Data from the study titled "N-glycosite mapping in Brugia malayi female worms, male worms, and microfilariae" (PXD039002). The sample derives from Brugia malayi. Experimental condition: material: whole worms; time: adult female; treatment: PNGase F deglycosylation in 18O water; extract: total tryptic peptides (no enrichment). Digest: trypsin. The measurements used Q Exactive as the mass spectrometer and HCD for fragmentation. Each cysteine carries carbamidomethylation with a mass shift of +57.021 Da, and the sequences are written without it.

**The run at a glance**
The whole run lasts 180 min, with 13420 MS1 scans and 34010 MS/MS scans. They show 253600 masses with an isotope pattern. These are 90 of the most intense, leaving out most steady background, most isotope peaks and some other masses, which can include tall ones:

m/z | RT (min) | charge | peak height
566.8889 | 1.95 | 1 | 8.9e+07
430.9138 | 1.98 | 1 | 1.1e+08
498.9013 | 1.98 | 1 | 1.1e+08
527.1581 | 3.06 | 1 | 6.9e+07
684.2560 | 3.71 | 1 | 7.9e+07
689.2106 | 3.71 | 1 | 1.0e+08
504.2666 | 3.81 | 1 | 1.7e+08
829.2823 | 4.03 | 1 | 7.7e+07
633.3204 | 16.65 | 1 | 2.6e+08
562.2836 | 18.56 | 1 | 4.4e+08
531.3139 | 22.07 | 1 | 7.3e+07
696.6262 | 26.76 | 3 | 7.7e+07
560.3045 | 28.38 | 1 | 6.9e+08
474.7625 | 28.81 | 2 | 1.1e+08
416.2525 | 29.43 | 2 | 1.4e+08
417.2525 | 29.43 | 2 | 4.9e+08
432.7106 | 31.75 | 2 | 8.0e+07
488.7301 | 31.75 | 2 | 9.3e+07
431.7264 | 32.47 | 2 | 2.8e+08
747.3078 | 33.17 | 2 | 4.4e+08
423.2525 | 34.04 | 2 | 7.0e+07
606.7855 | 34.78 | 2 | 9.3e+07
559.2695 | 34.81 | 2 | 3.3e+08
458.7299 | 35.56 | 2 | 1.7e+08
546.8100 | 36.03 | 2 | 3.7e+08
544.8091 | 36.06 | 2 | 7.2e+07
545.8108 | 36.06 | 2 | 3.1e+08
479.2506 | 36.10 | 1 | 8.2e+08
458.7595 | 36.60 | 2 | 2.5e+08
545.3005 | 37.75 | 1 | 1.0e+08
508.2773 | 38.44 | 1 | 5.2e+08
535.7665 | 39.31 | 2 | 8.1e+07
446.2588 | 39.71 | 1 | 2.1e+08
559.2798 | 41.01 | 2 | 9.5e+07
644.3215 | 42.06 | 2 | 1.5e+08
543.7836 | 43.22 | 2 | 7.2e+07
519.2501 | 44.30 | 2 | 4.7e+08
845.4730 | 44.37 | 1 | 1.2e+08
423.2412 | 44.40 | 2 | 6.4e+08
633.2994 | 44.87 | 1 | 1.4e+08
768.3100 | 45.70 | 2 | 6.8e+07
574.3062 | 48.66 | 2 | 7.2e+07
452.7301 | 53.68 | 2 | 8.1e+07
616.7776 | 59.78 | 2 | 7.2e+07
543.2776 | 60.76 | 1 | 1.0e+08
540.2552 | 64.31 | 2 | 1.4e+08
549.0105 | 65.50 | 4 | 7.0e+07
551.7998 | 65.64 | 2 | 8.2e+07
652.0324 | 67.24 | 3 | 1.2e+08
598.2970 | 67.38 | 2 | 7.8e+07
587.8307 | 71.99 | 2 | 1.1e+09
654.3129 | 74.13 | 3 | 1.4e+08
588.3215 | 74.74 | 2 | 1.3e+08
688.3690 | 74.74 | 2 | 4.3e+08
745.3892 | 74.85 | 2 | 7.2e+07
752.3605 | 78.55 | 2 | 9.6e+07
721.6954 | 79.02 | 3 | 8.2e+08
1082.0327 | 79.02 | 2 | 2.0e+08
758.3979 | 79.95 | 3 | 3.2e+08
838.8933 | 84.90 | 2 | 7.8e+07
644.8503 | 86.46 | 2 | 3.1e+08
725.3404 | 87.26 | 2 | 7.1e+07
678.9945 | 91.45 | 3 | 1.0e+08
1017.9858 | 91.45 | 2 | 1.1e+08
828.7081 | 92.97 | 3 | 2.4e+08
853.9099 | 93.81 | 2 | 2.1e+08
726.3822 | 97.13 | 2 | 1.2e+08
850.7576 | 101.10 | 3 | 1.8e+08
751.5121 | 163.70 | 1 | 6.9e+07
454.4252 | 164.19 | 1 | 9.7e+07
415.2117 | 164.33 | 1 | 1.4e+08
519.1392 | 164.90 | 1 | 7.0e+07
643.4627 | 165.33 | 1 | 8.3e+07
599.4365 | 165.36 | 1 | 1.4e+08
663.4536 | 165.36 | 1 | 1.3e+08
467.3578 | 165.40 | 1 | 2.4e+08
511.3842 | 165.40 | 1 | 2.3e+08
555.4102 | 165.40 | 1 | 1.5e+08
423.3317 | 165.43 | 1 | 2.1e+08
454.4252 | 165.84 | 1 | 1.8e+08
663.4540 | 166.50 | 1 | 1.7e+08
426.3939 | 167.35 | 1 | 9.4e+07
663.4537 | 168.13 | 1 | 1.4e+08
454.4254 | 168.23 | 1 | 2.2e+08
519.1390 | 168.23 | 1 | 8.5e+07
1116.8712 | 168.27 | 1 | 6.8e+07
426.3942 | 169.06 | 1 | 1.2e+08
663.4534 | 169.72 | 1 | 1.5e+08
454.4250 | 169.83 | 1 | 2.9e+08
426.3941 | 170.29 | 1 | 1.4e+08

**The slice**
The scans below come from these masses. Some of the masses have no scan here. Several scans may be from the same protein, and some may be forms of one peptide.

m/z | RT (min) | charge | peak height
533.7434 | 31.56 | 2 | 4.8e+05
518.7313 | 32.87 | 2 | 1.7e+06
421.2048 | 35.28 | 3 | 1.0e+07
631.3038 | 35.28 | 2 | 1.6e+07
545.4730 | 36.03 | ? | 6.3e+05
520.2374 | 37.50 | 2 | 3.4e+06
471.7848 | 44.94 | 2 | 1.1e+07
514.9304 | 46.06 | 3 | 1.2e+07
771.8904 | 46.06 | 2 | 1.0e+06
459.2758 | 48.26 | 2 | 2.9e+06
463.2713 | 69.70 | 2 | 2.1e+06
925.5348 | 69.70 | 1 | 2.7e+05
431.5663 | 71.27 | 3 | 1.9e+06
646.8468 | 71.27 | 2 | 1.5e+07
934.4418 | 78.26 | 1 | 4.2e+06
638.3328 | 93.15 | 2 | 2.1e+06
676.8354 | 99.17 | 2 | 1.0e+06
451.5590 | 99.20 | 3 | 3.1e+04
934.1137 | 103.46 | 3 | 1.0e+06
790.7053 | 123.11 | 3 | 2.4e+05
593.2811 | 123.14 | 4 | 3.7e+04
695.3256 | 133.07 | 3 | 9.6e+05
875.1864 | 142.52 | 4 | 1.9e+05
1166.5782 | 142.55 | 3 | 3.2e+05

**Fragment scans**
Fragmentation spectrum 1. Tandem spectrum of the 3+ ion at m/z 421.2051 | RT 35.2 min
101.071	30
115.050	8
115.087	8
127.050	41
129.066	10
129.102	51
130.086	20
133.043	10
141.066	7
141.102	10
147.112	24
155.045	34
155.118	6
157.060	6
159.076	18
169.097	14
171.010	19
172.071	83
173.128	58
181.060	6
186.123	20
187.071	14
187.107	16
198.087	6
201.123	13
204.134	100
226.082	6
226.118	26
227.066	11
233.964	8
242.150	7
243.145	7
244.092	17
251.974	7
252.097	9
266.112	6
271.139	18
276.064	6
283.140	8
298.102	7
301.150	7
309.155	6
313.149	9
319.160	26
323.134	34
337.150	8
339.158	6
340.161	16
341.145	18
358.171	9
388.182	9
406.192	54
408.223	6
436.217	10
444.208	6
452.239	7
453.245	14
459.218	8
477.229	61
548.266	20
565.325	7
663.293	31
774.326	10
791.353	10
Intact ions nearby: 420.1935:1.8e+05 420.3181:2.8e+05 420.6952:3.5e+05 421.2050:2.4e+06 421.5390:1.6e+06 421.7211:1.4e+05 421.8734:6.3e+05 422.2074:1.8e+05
Possible peptides:
#1 GNVSIQDAASDGK | 0.99
Matched peaks: Q immonium (101.07); y1-H2O (129.10); y1-NH3 (130.09); int(AS-H2O) (141.07); y1 (147.11); b2-NH3 (155.05); int(AS) (159.08); b2 (172.07); int(SI-CO) (173.13); y2-H2O (186.12); int(DA) (187.07); y2-NH3 (187.11); int(SI) (201.12); y2 (204.13); int(IQ) (242.15); a3 (243.15); int(QD) (244.09); b3 (271.14); y3-H2O (301.15); y3 (319.16); b4-H2O (340.16); b4-NH3 (341.15); b4 (358.17); y4-H2O (388.18); y4 (406.19); y9-NH3++ (444.21); b5-H2O (453.25); y5-H2O (459.22); y5 (477.23); y6 (548.27); y7 (663.29); y8-NH3 (774.33); y8 (791.35)

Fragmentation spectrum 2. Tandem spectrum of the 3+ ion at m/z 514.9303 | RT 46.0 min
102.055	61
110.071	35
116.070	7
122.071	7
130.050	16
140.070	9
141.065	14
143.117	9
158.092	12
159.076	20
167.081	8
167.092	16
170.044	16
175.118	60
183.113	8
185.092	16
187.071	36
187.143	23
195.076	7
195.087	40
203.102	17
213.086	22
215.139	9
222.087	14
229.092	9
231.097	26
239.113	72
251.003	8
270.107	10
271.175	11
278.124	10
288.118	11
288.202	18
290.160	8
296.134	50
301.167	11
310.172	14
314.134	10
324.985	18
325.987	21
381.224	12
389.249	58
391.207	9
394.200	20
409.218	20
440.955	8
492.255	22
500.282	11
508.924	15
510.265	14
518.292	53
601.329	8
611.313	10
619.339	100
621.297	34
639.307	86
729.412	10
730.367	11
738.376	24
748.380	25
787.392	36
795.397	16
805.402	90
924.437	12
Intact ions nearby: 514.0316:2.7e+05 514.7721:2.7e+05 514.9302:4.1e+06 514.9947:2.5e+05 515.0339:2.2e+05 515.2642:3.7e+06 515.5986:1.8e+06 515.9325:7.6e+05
Possible peptides:
#1 THGLTEVGETETIR | 0.99
Matched peaks: E immonium (102.06); H immonium (110.07); y1-NH3 (158.09); int(GE-CO) (159.08); int(HG-CO) (167.09); y1 (175.12); int(GE) (187.07); int(LT-CO) (187.14); int(HG) (195.09); int(TE-CO) (203.10); int(TE-H2O) (213.09); int(LT) (215.14); int(TE) (231.10); b2 (239.11); int(GET-H2O) (270.11); y2-NH3 (271.18); b3-H2O (278.12); int(GET) (288.12); y2 (288.20); b3 (296.13); y5-H2O++ (301.17); y5++ (310.17); a4 (381.22); y3 (389.25); b4-H2O (391.21); y7-H2O++ (394.20); b4 (409.22); b5-H2O (492.26); y4-H2O (500.28); precursor-H2O+++ (508.92); b5 (510.27); y4 (518.29); y5-H2O (601.33); a6 (611.31); y5 (619.34); b6-H2O (621.30); b6 (639.31); y6-H2O (730.37); b7 (738.38); y6 (748.38); y7-H2O (787.39); b8 (795.40); y7 (805.40); b9 (924.44)

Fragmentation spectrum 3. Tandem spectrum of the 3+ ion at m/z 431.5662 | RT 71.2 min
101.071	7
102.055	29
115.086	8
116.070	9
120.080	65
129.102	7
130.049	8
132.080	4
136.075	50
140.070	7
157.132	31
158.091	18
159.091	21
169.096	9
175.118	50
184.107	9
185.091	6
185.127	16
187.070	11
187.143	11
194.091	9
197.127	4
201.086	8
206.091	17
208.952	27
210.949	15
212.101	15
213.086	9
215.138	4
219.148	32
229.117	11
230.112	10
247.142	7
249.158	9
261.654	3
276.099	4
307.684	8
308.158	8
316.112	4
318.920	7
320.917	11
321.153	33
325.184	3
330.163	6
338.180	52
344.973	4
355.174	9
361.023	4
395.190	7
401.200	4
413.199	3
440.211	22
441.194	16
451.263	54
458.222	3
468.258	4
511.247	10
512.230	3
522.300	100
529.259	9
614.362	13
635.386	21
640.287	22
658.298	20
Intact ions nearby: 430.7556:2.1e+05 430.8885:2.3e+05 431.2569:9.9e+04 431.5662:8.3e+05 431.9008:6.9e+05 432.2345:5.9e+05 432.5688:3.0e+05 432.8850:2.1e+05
Possible peptides:
#1 QTLDAEIAIYR | 0.99
Matched peaks: a1 (101.07); E immonium (102.06); Y immonium (136.08); int(IA-CO) (157.13); y1-NH3 (158.09); y1 (175.12); int(IA) (185.13); int(DA) (187.07); int(TL-CO) (187.14); int(TL-H2O) (197.13); int(AE) (201.09); b2-H2O (212.10); b2-NH3 (213.09); int(TL) (215.14); int(LD) (229.12); b2 (230.11); y4++ (261.65); int(DAE) (316.11); y2-NH3 (321.15); b3-H2O (325.18); int(TLD) (330.16); y2 (338.18); int(TLDA) (401.20); b4-H2O (440.21); b4-NH3 (441.19); y3 (451.26); b4 (458.22); b5-H2O (511.25); b5-NH3 (512.23); y4 (522.30); b5 (529.26); y5 (635.39); b6-H2O (640.29); b6 (658.30)

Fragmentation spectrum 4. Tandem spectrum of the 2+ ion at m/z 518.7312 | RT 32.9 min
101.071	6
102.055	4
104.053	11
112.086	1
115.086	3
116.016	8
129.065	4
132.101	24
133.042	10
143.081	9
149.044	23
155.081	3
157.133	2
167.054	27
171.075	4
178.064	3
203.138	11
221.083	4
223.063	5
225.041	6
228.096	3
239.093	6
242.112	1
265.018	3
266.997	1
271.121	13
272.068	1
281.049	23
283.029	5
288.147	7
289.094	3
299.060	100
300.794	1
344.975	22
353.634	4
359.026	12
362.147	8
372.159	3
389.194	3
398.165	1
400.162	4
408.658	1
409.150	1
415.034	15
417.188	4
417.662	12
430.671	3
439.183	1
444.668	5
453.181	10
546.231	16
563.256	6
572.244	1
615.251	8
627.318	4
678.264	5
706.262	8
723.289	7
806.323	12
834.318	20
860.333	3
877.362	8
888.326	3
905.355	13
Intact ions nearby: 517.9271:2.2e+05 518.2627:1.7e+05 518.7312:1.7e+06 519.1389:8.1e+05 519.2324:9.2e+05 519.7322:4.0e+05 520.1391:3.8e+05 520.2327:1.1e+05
Possible peptides:
#1 MREECQAL | 0.99
Matched peaks: Q immonium (101.07); E immonium (102.06); M immonium (104.05); R-NH3 immonium (112.09); y1 (132.10); C(cam) immonium (133.04); y2 (203.14); b2-NH3 (271.12); b2 (288.15); b5++ (353.63); a3 (389.19); b3-NH3 (400.16); b6-H2O++ (408.66); b6-NH3++ (409.15); b3 (417.19); b6++ (417.66); b7-NH3++ (444.67); b7++ (453.18); b4 (546.23); a5 (678.26); b5 (706.26); a6 (806.32); b6 (834.32); a7 (877.36); b7-NH3 (888.33); b7 (905.36)

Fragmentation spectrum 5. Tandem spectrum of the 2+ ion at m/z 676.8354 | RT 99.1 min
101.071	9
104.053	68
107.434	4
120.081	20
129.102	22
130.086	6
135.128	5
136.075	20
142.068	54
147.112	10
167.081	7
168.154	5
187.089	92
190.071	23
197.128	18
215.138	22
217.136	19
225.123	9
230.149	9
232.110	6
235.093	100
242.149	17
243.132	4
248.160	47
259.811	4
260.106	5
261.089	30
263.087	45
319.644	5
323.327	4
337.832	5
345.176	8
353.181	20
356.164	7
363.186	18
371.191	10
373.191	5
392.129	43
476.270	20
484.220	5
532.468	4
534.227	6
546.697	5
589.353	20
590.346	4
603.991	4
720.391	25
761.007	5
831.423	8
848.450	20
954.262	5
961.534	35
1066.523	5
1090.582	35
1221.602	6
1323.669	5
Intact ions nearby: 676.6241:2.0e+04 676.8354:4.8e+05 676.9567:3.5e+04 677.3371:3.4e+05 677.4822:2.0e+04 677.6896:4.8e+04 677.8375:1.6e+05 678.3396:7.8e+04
Possible peptides:
#1 MMELQMLLDTK | 0.99
Matched peaks: Q immonium (101.07); M immonium (104.05); y1-H2O (129.10); y1-NH3 (130.09); y1 (147.11); int(EL-CO) (215.14); int(EL-H2O) (225.12); y2-H2O (230.15); int(QM-CO) (232.11); a2 (235.09); int(LQ) (242.15); int(EL) (243.13); y2 (248.16); int(QM) (260.11); int(ME) (261.09); b2 (263.09); y3-H2O (345.18); int(ELQ-H2O) (353.18); y3 (363.19); int(ELQ) (371.19); int(LQM) (373.19); b3 (392.13); y4 (476.27); y5 (589.35); y6 (720.39); y7-NH3 (831.42); y7 (848.45); y8 (961.53); y9 (1090.58)

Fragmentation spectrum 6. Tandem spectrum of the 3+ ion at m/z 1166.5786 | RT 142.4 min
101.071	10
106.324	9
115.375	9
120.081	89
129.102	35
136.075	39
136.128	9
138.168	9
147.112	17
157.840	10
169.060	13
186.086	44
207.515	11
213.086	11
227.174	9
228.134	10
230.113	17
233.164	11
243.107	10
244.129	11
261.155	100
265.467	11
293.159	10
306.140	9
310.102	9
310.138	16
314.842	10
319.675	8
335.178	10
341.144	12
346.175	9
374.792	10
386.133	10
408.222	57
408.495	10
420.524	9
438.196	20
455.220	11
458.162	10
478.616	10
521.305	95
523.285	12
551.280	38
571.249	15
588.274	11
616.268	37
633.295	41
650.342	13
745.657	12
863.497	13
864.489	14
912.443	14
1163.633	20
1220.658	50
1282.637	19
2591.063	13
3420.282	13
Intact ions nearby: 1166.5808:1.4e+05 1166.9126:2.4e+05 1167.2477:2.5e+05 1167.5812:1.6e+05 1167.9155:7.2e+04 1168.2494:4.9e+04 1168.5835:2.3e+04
Possible peptides:
#1 GQGIYNPPDQLVFDAEESFGIGSNVQTILFNK | 0.90
Matched peaks: Q immonium (101.07); F immonium (120.08); y1-H2O (129.10); Y immonium (136.08); y1 (147.11); b2-NH3 (169.06); b2 (186.09); int(PD) (213.09); int(IL) (227.17); int(VQ) (228.13); int(QT) (230.11); b3 (243.11); y2-NH3 (244.13); y2 (261.16); int(PPD) (310.14); int(PDQ) (341.14); y3 (408.22); int(PPDQ) (438.20); y4 (521.31); int(PPDQL) (551.28); b6-NH3 (616.27); b6 (633.30); y7 (863.50); y10 (1163.63); y11 (1220.66); b12 (1282.64)

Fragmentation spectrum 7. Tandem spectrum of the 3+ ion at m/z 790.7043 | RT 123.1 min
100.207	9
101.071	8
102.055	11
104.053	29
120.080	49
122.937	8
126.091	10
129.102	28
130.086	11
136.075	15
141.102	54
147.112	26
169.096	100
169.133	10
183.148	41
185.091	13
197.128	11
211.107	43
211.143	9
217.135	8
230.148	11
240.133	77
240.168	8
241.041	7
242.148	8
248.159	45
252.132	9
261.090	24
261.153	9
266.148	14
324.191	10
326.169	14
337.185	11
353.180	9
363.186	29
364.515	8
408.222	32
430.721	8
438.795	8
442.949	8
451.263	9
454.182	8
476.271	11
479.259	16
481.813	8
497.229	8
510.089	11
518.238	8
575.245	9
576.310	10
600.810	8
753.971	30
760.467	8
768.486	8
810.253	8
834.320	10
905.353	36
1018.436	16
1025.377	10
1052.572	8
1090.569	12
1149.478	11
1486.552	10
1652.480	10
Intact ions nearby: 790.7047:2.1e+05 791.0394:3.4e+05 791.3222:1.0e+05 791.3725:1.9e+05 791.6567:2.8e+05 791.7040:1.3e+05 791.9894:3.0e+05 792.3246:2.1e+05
Relative to scan 5, this peptide measures about 1017.43 Da heavier. Recurring here: scan 5's y1, y2, y3, y4 and y9.
Possible peptides:
#1 MREECQALMMELQMLLDTK | 0.99
Matched peaks: Q immonium (101.07); E immonium (102.06); M immonium (104.05); y1-H2O (129.10); y1-NH3 (130.09); y1 (147.11); y2-H2O (230.15); y2 (248.16); y3 (363.19); y4 (476.27); b9++ (575.25); b6 (834.32); b7 (905.35); b8 (1018.44); y9 (1090.57); b9 (1149.48)

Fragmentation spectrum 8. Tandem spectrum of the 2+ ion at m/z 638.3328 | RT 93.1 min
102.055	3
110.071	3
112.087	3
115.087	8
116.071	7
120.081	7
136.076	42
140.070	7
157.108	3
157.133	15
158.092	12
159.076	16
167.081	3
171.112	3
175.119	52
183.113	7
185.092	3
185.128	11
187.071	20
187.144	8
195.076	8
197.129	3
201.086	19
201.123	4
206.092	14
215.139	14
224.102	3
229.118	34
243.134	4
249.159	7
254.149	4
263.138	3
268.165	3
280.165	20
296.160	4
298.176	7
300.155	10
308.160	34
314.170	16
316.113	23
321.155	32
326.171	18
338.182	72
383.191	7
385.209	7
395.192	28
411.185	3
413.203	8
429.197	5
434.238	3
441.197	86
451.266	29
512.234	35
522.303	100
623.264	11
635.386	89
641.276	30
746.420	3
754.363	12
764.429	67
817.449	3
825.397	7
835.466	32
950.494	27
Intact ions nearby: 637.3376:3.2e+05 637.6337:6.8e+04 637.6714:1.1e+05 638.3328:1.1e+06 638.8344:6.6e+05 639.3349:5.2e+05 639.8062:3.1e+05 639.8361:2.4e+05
Compared with scan 3, the neutral mass is about 17.03 Da lighter. The peaks in common include scan 3's y1, y2, y3, y4 and y5. Moved by the same mass: that scan's b4 to 441.20, b5 to 512.23, b6 to 641.28.
Possible peptides:
#1 [-17.0265]-QTLDAEIAIYR | 0.99
Matched peaks: E immonium (102.06); R-NH3 immonium (112.09); Y immonium (136.08); y1-H2O (157.11); int(IA-CO) (157.13); y1-NH3 (158.09); int(DA-CO) (159.08); y1 (175.12); a2 (185.09); int(IA) (185.13); int(DA) (187.07); int(TL-CO) (187.14); b2-H2O (195.08); int(TL-H2O) (197.13); int(AE) (201.09); int(LD-CO) (201.12); int(TL) (215.14); int(LD) (229.12); int(EI) (243.13); int(AEI-H2O) (296.16); a3 (298.18); int(LDA) (300.16); b3-H2O (308.16); int(AEI) (314.17); int(DAE) (316.11); y2-NH3 (321.16); b3 (326.17); y2 (338.18); int(AEIA) (385.21); a4 (413.20); int(LDAE) (429.20); y3-NH3 (434.24); b4 (441.20); y3 (451.27); b5 (512.23); y4 (522.30); b6-H2O (623.26); y5 (635.39); b6 (641.28); y6-H2O (746.42); b7 (754.36); y6 (764.43); y7-H2O (817.45); b8 (825.40); y7 (835.47); y8 (950.49)

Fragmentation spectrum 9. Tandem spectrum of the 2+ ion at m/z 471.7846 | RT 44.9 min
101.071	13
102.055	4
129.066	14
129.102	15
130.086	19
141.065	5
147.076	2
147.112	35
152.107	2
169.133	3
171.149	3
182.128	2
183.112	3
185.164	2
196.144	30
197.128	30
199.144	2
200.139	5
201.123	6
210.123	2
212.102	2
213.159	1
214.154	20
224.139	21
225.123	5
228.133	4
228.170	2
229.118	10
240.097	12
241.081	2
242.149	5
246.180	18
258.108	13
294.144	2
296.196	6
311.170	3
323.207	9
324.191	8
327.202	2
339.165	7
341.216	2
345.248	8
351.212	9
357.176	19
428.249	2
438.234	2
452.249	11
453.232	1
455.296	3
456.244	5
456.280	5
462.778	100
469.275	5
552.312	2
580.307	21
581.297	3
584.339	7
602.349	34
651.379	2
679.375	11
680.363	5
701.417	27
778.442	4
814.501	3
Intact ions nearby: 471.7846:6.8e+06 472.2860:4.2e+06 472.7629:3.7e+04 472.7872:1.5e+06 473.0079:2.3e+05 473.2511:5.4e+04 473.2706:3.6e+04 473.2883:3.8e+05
Possible peptides:
#1 QLVEQVVK | 0.99
Matched peaks: a1 (101.07); E immonium (102.06); y1-H2O (129.10); y1-NH3 (130.09); y1 (147.11); int(VV-CO) (171.15); int(LV-CO) (185.16); int(VV) (199.14); int(QV-CO) (200.14); int(VE-CO) (201.12); int(LV) (213.16); a2 (214.15); b2-H2O (224.14); b2-NH3 (225.12); int(QV) (228.13); y2-H2O (228.17); int(VE) (229.12); int(EQ-H2O) (240.10); b2 (242.15); y2 (246.18); int(EQ) (258.11); b3-H2O (323.21); b3-NH3 (324.19); int(QVV) (327.20); int(VEQ-H2O) (339.17); b3 (341.22); y3 (345.25); y6++ (351.21); int(VEQ) (357.18); b4-H2O (452.25); b4-NH3 (453.23); y4-H2O (455.30); int(VEQV) (456.24); y4-NH3 (456.28); precursor-H2O++ (462.78); b5-H2O (580.31); b5-NH3 (581.30); y5-H2O (584.34); y5 (602.35); b6-H2O (679.38); b6-NH3 (680.36); y6 (701.42); b7-H2O (778.44); y7 (814.50)

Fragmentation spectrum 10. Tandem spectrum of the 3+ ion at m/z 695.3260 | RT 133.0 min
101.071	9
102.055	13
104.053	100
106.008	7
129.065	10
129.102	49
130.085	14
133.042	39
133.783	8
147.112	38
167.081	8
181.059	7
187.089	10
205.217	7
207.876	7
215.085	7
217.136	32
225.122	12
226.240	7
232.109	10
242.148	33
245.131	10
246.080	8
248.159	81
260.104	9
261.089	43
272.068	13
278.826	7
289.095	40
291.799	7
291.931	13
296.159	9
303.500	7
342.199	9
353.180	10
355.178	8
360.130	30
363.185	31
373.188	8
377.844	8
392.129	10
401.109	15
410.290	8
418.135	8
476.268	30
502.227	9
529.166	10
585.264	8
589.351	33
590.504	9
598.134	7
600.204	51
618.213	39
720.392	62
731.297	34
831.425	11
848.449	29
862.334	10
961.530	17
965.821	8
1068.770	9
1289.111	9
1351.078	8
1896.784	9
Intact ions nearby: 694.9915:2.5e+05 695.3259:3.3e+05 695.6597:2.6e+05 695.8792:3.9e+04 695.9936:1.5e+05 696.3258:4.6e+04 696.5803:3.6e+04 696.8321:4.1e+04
Possible peptides:
#1 EECQALMMELQMLLDTK via the M+1 peak | 0.99
Matched peaks: Q immonium (101.07); a1 (102.06); M immonium (104.05); y1-H2O (129.10); y1-NH3 (130.09); C(cam) immonium (133.04); y1 (147.11); int(LM-CO) (217.14); int(QM-CO) (232.11); int(LQ) (242.15); int(LM) (245.13); y2 (248.16); int(QM) (260.10); int(ME) (261.09); int(CQ) (289.10); int(LLD) (342.20); int(CQA) (360.13); y3 (363.19); int(LQM) (373.19); int(MME) (392.13); b3-H2O (401.11); int(ECQ) (418.14); y4 (476.27); int(MELQ) (502.23); b4-H2O (529.17); y5 (589.35); b5-H2O (600.20); b5 (618.21); y6 (720.39); b6 (731.30); y7-NH3 (831.43); y7 (848.45); b7 (862.33); y8 (961.53)

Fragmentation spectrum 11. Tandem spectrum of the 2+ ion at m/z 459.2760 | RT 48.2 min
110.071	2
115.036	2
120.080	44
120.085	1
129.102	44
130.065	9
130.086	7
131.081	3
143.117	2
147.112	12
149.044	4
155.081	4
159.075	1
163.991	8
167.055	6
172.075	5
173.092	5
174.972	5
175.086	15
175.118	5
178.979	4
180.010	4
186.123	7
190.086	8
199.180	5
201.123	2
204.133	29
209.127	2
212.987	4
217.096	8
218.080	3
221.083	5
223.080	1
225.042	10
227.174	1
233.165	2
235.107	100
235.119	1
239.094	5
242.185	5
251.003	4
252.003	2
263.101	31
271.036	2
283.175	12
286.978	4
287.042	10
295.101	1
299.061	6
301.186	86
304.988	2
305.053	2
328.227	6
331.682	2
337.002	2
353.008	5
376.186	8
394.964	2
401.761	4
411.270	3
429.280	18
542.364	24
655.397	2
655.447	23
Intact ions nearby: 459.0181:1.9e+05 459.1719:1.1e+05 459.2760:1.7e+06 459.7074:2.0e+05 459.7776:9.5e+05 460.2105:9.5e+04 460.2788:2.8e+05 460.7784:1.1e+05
Possible peptides:
#1 DFILKPGK | 0.99
Matched peaks: F immonium (120.08); y1-H2O (129.10); y1-NH3 (130.09); y1 (147.11); int(PG) (155.08); y2-H2O (186.12); int(IL-CO) (199.18); y2 (204.13); int(IL) (227.17); a2 (235.11); int(LK) (242.19); b2 (263.10); y3-H2O (283.18); y3 (301.19); y6++ (328.23); b3 (376.19); y7++ (401.76); y4-H2O (411.27); y4 (429.28); y5 (542.36); y6 (655.45)

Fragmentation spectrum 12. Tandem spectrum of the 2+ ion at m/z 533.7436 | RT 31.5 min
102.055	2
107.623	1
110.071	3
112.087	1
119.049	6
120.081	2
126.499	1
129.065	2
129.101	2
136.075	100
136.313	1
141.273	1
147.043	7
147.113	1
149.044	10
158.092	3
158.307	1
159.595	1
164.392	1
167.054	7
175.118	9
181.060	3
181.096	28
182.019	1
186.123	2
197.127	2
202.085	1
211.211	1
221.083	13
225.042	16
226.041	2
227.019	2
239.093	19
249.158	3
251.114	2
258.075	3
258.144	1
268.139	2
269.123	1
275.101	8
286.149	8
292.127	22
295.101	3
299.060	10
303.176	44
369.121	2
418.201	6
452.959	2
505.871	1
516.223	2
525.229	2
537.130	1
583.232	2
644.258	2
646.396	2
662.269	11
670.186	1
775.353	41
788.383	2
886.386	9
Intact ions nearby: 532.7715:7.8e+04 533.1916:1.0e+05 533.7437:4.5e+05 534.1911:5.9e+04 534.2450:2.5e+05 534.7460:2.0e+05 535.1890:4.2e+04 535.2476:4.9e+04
Possible peptides:
#1 YQLEDDQR | 0.99
Matched peaks: E immonium (102.06); R-NH3 immonium (112.09); Y immonium (136.08); y1-NH3 (158.09); y1 (175.12); b2-NH3 (275.10); y2-NH3 (286.15); b2 (292.13); y2 (303.18); y3 (418.20); precursor-NH3++ (525.23); y5-H2O (644.26); y5 (662.27); y6 (775.35); y7-NH3 (886.39)

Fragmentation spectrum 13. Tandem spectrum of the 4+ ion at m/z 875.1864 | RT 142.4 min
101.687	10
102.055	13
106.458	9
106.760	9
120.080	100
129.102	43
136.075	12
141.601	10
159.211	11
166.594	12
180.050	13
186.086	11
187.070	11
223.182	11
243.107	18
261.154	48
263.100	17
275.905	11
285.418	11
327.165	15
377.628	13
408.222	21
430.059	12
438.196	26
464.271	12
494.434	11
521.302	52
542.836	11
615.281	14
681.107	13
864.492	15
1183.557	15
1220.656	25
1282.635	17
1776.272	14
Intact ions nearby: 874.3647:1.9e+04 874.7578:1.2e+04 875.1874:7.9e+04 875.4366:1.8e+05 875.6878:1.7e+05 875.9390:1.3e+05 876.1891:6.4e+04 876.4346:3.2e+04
The same neutral mass as scan 6, in a different charge state and at about the same time. The peaks in common include that scan's b2, b3, b12, y2, y3, y4 and y11.
Possible peptides:
#1 GQGIYNPPDQLVFDAEESFGIGSNVQTILFNK | 0.90
Matched peaks: E immonium (102.06); F immonium (120.08); y1-H2O (129.10); Y immonium (136.08); b2 (186.09); int(DA) (187.07); b3 (243.11); y2 (261.15); int(FD) (263.10); y3 (408.22); int(PPDQ) (438.20); y4 (521.30); b6-H2O (615.28); b11 (1183.56); y11 (1220.66); b12 (1282.64)

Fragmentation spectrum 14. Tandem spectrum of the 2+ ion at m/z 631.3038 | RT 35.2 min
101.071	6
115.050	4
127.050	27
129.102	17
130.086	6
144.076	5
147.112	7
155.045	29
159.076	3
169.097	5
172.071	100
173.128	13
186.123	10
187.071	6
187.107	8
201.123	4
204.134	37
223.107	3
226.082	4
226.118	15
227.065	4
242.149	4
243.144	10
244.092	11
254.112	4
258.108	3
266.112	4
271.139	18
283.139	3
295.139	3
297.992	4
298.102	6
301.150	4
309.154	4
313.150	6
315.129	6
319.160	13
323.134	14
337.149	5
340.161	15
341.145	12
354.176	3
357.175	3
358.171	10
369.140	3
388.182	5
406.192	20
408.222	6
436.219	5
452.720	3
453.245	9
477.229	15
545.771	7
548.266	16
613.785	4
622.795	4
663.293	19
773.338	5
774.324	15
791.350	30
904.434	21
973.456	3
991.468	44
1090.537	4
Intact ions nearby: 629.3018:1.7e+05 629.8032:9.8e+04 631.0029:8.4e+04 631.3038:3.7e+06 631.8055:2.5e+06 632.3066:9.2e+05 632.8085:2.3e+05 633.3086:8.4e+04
Same neutral mass as scan 1, in a different charge state and at about the same time. The peaks in common include scan 1's y1, y2, y3, y4, y5, y6, y7 and y8.
Possible peptides:
#1 GNVSIQDAASDGK | 0.99
Matched peaks: Q immonium (101.07); y1-H2O (129.10); y1-NH3 (130.09); a2 (144.08); y1 (147.11); b2-NH3 (155.05); int(AS) (159.08); b2 (172.07); int(SI-CO) (173.13); y2-H2O (186.12); int(DA) (187.07); y2-NH3 (187.11); int(SI) (201.12); y2 (204.13); int(IQ) (242.15); a3 (243.14); int(QD) (244.09); b3-NH3 (254.11); int(DAA) (258.11); b3 (271.14); y3-H2O (301.15); int(QDA) (315.13); y3 (319.16); b4-H2O (340.16); b4-NH3 (341.15); int(IQD) (357.18); b4 (358.17); y4-H2O (388.18); y4 (406.19); y9++ (452.72); b5-H2O (453.25); y5 (477.23); y11++ (545.77); y6 (548.27); precursor-NH3++ (622.80); y7 (663.29); y8-H2O (773.34); y8-NH3 (774.32); y8 (791.35); y9 (904.43); y10-H2O (973.46); y10 (991.47); y11 (1090.54)

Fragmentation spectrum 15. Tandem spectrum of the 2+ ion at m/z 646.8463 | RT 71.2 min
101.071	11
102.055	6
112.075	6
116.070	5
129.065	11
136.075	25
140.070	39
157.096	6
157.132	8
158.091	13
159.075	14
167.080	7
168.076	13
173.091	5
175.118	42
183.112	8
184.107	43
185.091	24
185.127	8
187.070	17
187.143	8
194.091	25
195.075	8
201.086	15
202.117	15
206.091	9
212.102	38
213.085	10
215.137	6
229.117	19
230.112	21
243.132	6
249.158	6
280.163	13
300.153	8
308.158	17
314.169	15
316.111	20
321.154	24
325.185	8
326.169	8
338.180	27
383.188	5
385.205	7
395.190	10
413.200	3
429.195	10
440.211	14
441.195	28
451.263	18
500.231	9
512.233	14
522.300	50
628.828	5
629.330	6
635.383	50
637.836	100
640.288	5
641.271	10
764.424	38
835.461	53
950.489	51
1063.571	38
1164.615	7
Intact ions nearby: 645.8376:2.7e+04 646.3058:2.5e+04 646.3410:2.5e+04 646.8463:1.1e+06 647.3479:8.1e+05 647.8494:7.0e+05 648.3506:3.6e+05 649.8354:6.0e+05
Same neutral mass as scan 3, at another charge and at about the same time. Recurring here: that scan's b2, y1, y2, y3, y4 and y5.
Possible peptides:
#1 QTLDAEIAIYR | 0.99
Matched peaks: a1 (101.07); E immonium (102.06); Y immonium (136.08); int(IA-CO) (157.13); y1-NH3 (158.09); int(DA-CO) (159.08); int(AE-CO) (173.09); y1 (175.12); int(IA) (185.13); int(DA) (187.07); int(TL-CO) (187.14); int(AE) (201.09); a2 (202.12); b2-H2O (212.10); b2-NH3 (213.09); int(TL) (215.14); int(LD) (229.12); b2 (230.11); int(EI) (243.13); int(LDA) (300.15); int(AEI) (314.17); int(DAE) (316.11); y2-NH3 (321.15); b3-H2O (325.19); b3-NH3 (326.17); y2 (338.18); int(AEIA) (385.21); int(LDAE) (429.20); b4-H2O (440.21); b4-NH3 (441.20); y3 (451.26); b5-NH3 (512.23); y4 (522.30); y5 (635.38); precursor-H2O++ (637.84); b6-H2O (640.29); b6-NH3 (641.27); y6 (764.42); y7 (835.46); y8 (950.49); y9 (1063.57); y10 (1164.62)

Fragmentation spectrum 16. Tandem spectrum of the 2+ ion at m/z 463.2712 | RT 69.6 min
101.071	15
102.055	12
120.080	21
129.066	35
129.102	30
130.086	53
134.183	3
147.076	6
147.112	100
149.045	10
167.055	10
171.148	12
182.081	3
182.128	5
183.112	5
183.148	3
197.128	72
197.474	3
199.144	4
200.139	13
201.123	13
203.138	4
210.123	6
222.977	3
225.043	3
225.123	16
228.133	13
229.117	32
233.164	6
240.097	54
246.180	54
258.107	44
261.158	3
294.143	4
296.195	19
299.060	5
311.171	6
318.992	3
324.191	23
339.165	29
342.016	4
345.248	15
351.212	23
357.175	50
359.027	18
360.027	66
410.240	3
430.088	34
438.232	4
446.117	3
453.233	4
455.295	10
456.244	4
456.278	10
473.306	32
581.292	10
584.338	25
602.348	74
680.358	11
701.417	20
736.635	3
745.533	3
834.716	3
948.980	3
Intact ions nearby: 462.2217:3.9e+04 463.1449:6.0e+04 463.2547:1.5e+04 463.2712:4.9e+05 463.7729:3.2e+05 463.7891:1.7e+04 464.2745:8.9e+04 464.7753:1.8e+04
Relative to scan 9, the neutral mass is about 17.03 Da lighter. The peaks in common include scan 9's y1, y2, y3, y5, y6 and y6++. Shifted by that mass: scan 9's b2 to 225.12, b3 to 324.19.
Possible peptides:
#1 [-17.0265]-QLVEQVVK | 0.99
Matched peaks: Q immonium (101.07); E immonium (102.06); y1-H2O (129.10); y1-NH3 (130.09); y1 (147.11); int(VV-CO) (171.15); a2 (197.13); int(VV) (199.14); int(QV-CO) (200.14); int(VE-CO) (201.12); b2 (225.12); int(QV) (228.13); int(VE) (229.12); int(EQ-H2O) (240.10); y2 (246.18); int(EQ) (258.11); a3 (296.20); b3 (324.19); int(VEQ-H2O) (339.17); y3 (345.25); y6++ (351.21); int(VEQ) (357.18); b4 (453.23); y4-H2O (455.30); int(VEQV) (456.24); y4-NH3 (456.28); y4 (473.31); b5 (581.29); y5-H2O (584.34); y5 (602.35); b6 (680.36); y6 (701.42)

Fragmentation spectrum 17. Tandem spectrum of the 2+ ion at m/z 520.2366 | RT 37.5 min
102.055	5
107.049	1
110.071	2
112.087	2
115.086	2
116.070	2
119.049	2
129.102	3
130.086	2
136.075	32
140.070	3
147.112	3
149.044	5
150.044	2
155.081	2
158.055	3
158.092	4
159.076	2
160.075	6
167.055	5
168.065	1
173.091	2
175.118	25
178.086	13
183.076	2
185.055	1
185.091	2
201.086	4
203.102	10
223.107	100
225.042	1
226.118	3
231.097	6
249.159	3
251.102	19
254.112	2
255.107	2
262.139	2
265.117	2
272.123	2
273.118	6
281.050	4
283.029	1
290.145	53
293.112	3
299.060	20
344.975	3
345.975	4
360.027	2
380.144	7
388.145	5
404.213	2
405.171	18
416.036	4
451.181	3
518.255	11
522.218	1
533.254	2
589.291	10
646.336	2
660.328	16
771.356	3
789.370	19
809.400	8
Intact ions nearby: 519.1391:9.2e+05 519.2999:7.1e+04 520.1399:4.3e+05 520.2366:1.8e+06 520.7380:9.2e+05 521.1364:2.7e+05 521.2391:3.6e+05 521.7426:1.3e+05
Possible peptides:
#1 SYEAALN[+0.9840]DR | 0.99
Matched peaks: E immonium (102.06); R-NH3 immonium (112.09); Y immonium (136.08); y1-NH3 (158.09); int(EA-CO) (173.09); y1 (175.12); int(EA-H2O) (183.08); int(EA) (201.09); a2 (223.11); b2 (251.10); int(EAA-H2O) (254.11); int(YE-CO) (265.12); int(EAA) (272.12); y2-NH3 (273.12); y2 (290.15); int(YE) (293.11); b3 (380.14); y3-NH3 (388.15); y3 (405.17); b4 (451.18); y4 (518.26); b5 (522.22); y5 (589.29); y6 (660.33); y7-H2O (771.36); y7 (789.37)

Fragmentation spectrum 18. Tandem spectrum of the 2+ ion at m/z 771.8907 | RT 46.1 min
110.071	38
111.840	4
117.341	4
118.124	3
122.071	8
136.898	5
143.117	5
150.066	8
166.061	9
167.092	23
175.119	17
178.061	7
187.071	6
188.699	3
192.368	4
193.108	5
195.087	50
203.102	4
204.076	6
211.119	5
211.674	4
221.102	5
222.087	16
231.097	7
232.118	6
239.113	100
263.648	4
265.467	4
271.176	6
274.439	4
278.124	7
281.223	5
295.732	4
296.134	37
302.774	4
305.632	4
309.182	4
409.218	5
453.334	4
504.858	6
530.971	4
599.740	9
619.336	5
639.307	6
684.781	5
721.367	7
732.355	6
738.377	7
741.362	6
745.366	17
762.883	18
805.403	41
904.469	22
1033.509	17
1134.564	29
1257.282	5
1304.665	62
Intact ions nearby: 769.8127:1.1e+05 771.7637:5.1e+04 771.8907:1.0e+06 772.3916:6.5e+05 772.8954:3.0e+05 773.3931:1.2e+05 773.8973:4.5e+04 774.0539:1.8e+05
The same neutral mass as scan 2, at another charge and at about the same time. Recurring here: scan 2's b2, b3, b4, b6, b7, y1, y5 and y7.
Possible peptides:
#1 THGLTEVGETETIR | 0.99
Matched peaks: H immonium (110.07); int(HG-CO) (167.09); y1 (175.12); int(GE) (187.07); int(HG) (195.09); int(TE-CO) (203.10); a2 (211.12); b2-H2O (221.10); int(TE) (231.10); b2 (239.11); y2-NH3 (271.18); b3-H2O (278.12); b3 (296.13); b4 (409.22); y5 (619.34); b6 (639.31); y13++ (721.37); b7 (738.38); precursor-H2O++ (762.88); y7 (805.40); y8 (904.47); y9 (1033.51); y10 (1134.56); y12 (1304.67)

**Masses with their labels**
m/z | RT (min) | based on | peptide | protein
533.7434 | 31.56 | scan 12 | YQLEDDQR | Uncharacterized protein (A0A4E9F1V6)
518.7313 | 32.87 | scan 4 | MREECQAL | Uncharacterized protein (A0A4E9F1V6)
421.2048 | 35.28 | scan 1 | GNVSIQDAASDGK | Uncharacterized protein (A0A4E9F1V6)
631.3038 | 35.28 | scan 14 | GNVSIQDAASDGK | Uncharacterized protein (A0A4E9F1V6)
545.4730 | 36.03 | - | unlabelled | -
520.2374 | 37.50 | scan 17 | SYEAALN[+0.9840]DR | Uncharacterized protein (A0A4E9F1V6)
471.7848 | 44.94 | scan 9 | QLVEQVVK | Uncharacterized protein (A0A4E9F1V6)
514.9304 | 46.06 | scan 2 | THGLTEVGETETIR | Uncharacterized protein (A0A4E9F1V6)
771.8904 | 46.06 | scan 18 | THGLTEVGETETIR | Uncharacterized protein (A0A4E9F1V6)
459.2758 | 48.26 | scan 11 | DFILKPGK | Uncharacterized protein (A0A4E9F1V6)
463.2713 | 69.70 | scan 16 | [-17.0265]-QLVEQVVK | Uncharacterized protein (A0A4E9F1V6)
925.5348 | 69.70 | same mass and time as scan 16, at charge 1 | [-17.0265]-QLVEQVVK | Uncharacterized protein (A0A4E9F1V6)
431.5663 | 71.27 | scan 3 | QTLDAEIAIYR | Uncharacterized protein (A0A4E9F1V6)
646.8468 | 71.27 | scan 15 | QTLDAEIAIYR | Uncharacterized protein (A0A4E9F1V6)
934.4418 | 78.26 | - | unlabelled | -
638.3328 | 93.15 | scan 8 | [-17.0265]-QTLDAEIAIYR | Uncharacterized protein (A0A4E9F1V6)
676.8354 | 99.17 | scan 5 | MMELQMLLDTK | Uncharacterized protein (A0A4E9F1V6)
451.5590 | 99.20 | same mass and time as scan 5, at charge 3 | MMELQMLLDTK | Uncharacterized protein (A0A4E9F1V6)
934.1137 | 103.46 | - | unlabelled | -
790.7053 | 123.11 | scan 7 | MREECQALMMELQMLLDTK | Uncharacterized protein (A0A4E9F1V6)
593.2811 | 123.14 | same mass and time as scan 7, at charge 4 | MREECQALMMELQMLLDTK | Uncharacterized protein (A0A4E9F1V6)
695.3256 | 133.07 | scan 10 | EECQALMMELQMLLDTK via the M+1 peak | Uncharacterized protein (A0A4E9F1V6)
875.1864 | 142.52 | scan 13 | GQGIYNPPDQLVFDAEESFGIGSNVQTILFNK | Uncharacterized protein (A0A4E9F1V6)
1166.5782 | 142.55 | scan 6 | GQGIYNPPDQLVFDAEESFGIGSNVQTILFNK | Uncharacterized protein (A0A4E9F1V6)

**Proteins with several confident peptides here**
- Scans 1, 2, 3, 4, 5, 6, 7, 8, 9, 10, 11, 12, 13, 14, 15, 16, 17 and 18: 12 peptides of Uncharacterized protein (Bm12386, A0A4E9F1V6). These scans cover residues 1084-1100, 1107-1136, 1150-1171, 1189-1201, 1238-1245 and 1253-1284 of its 1301 residues.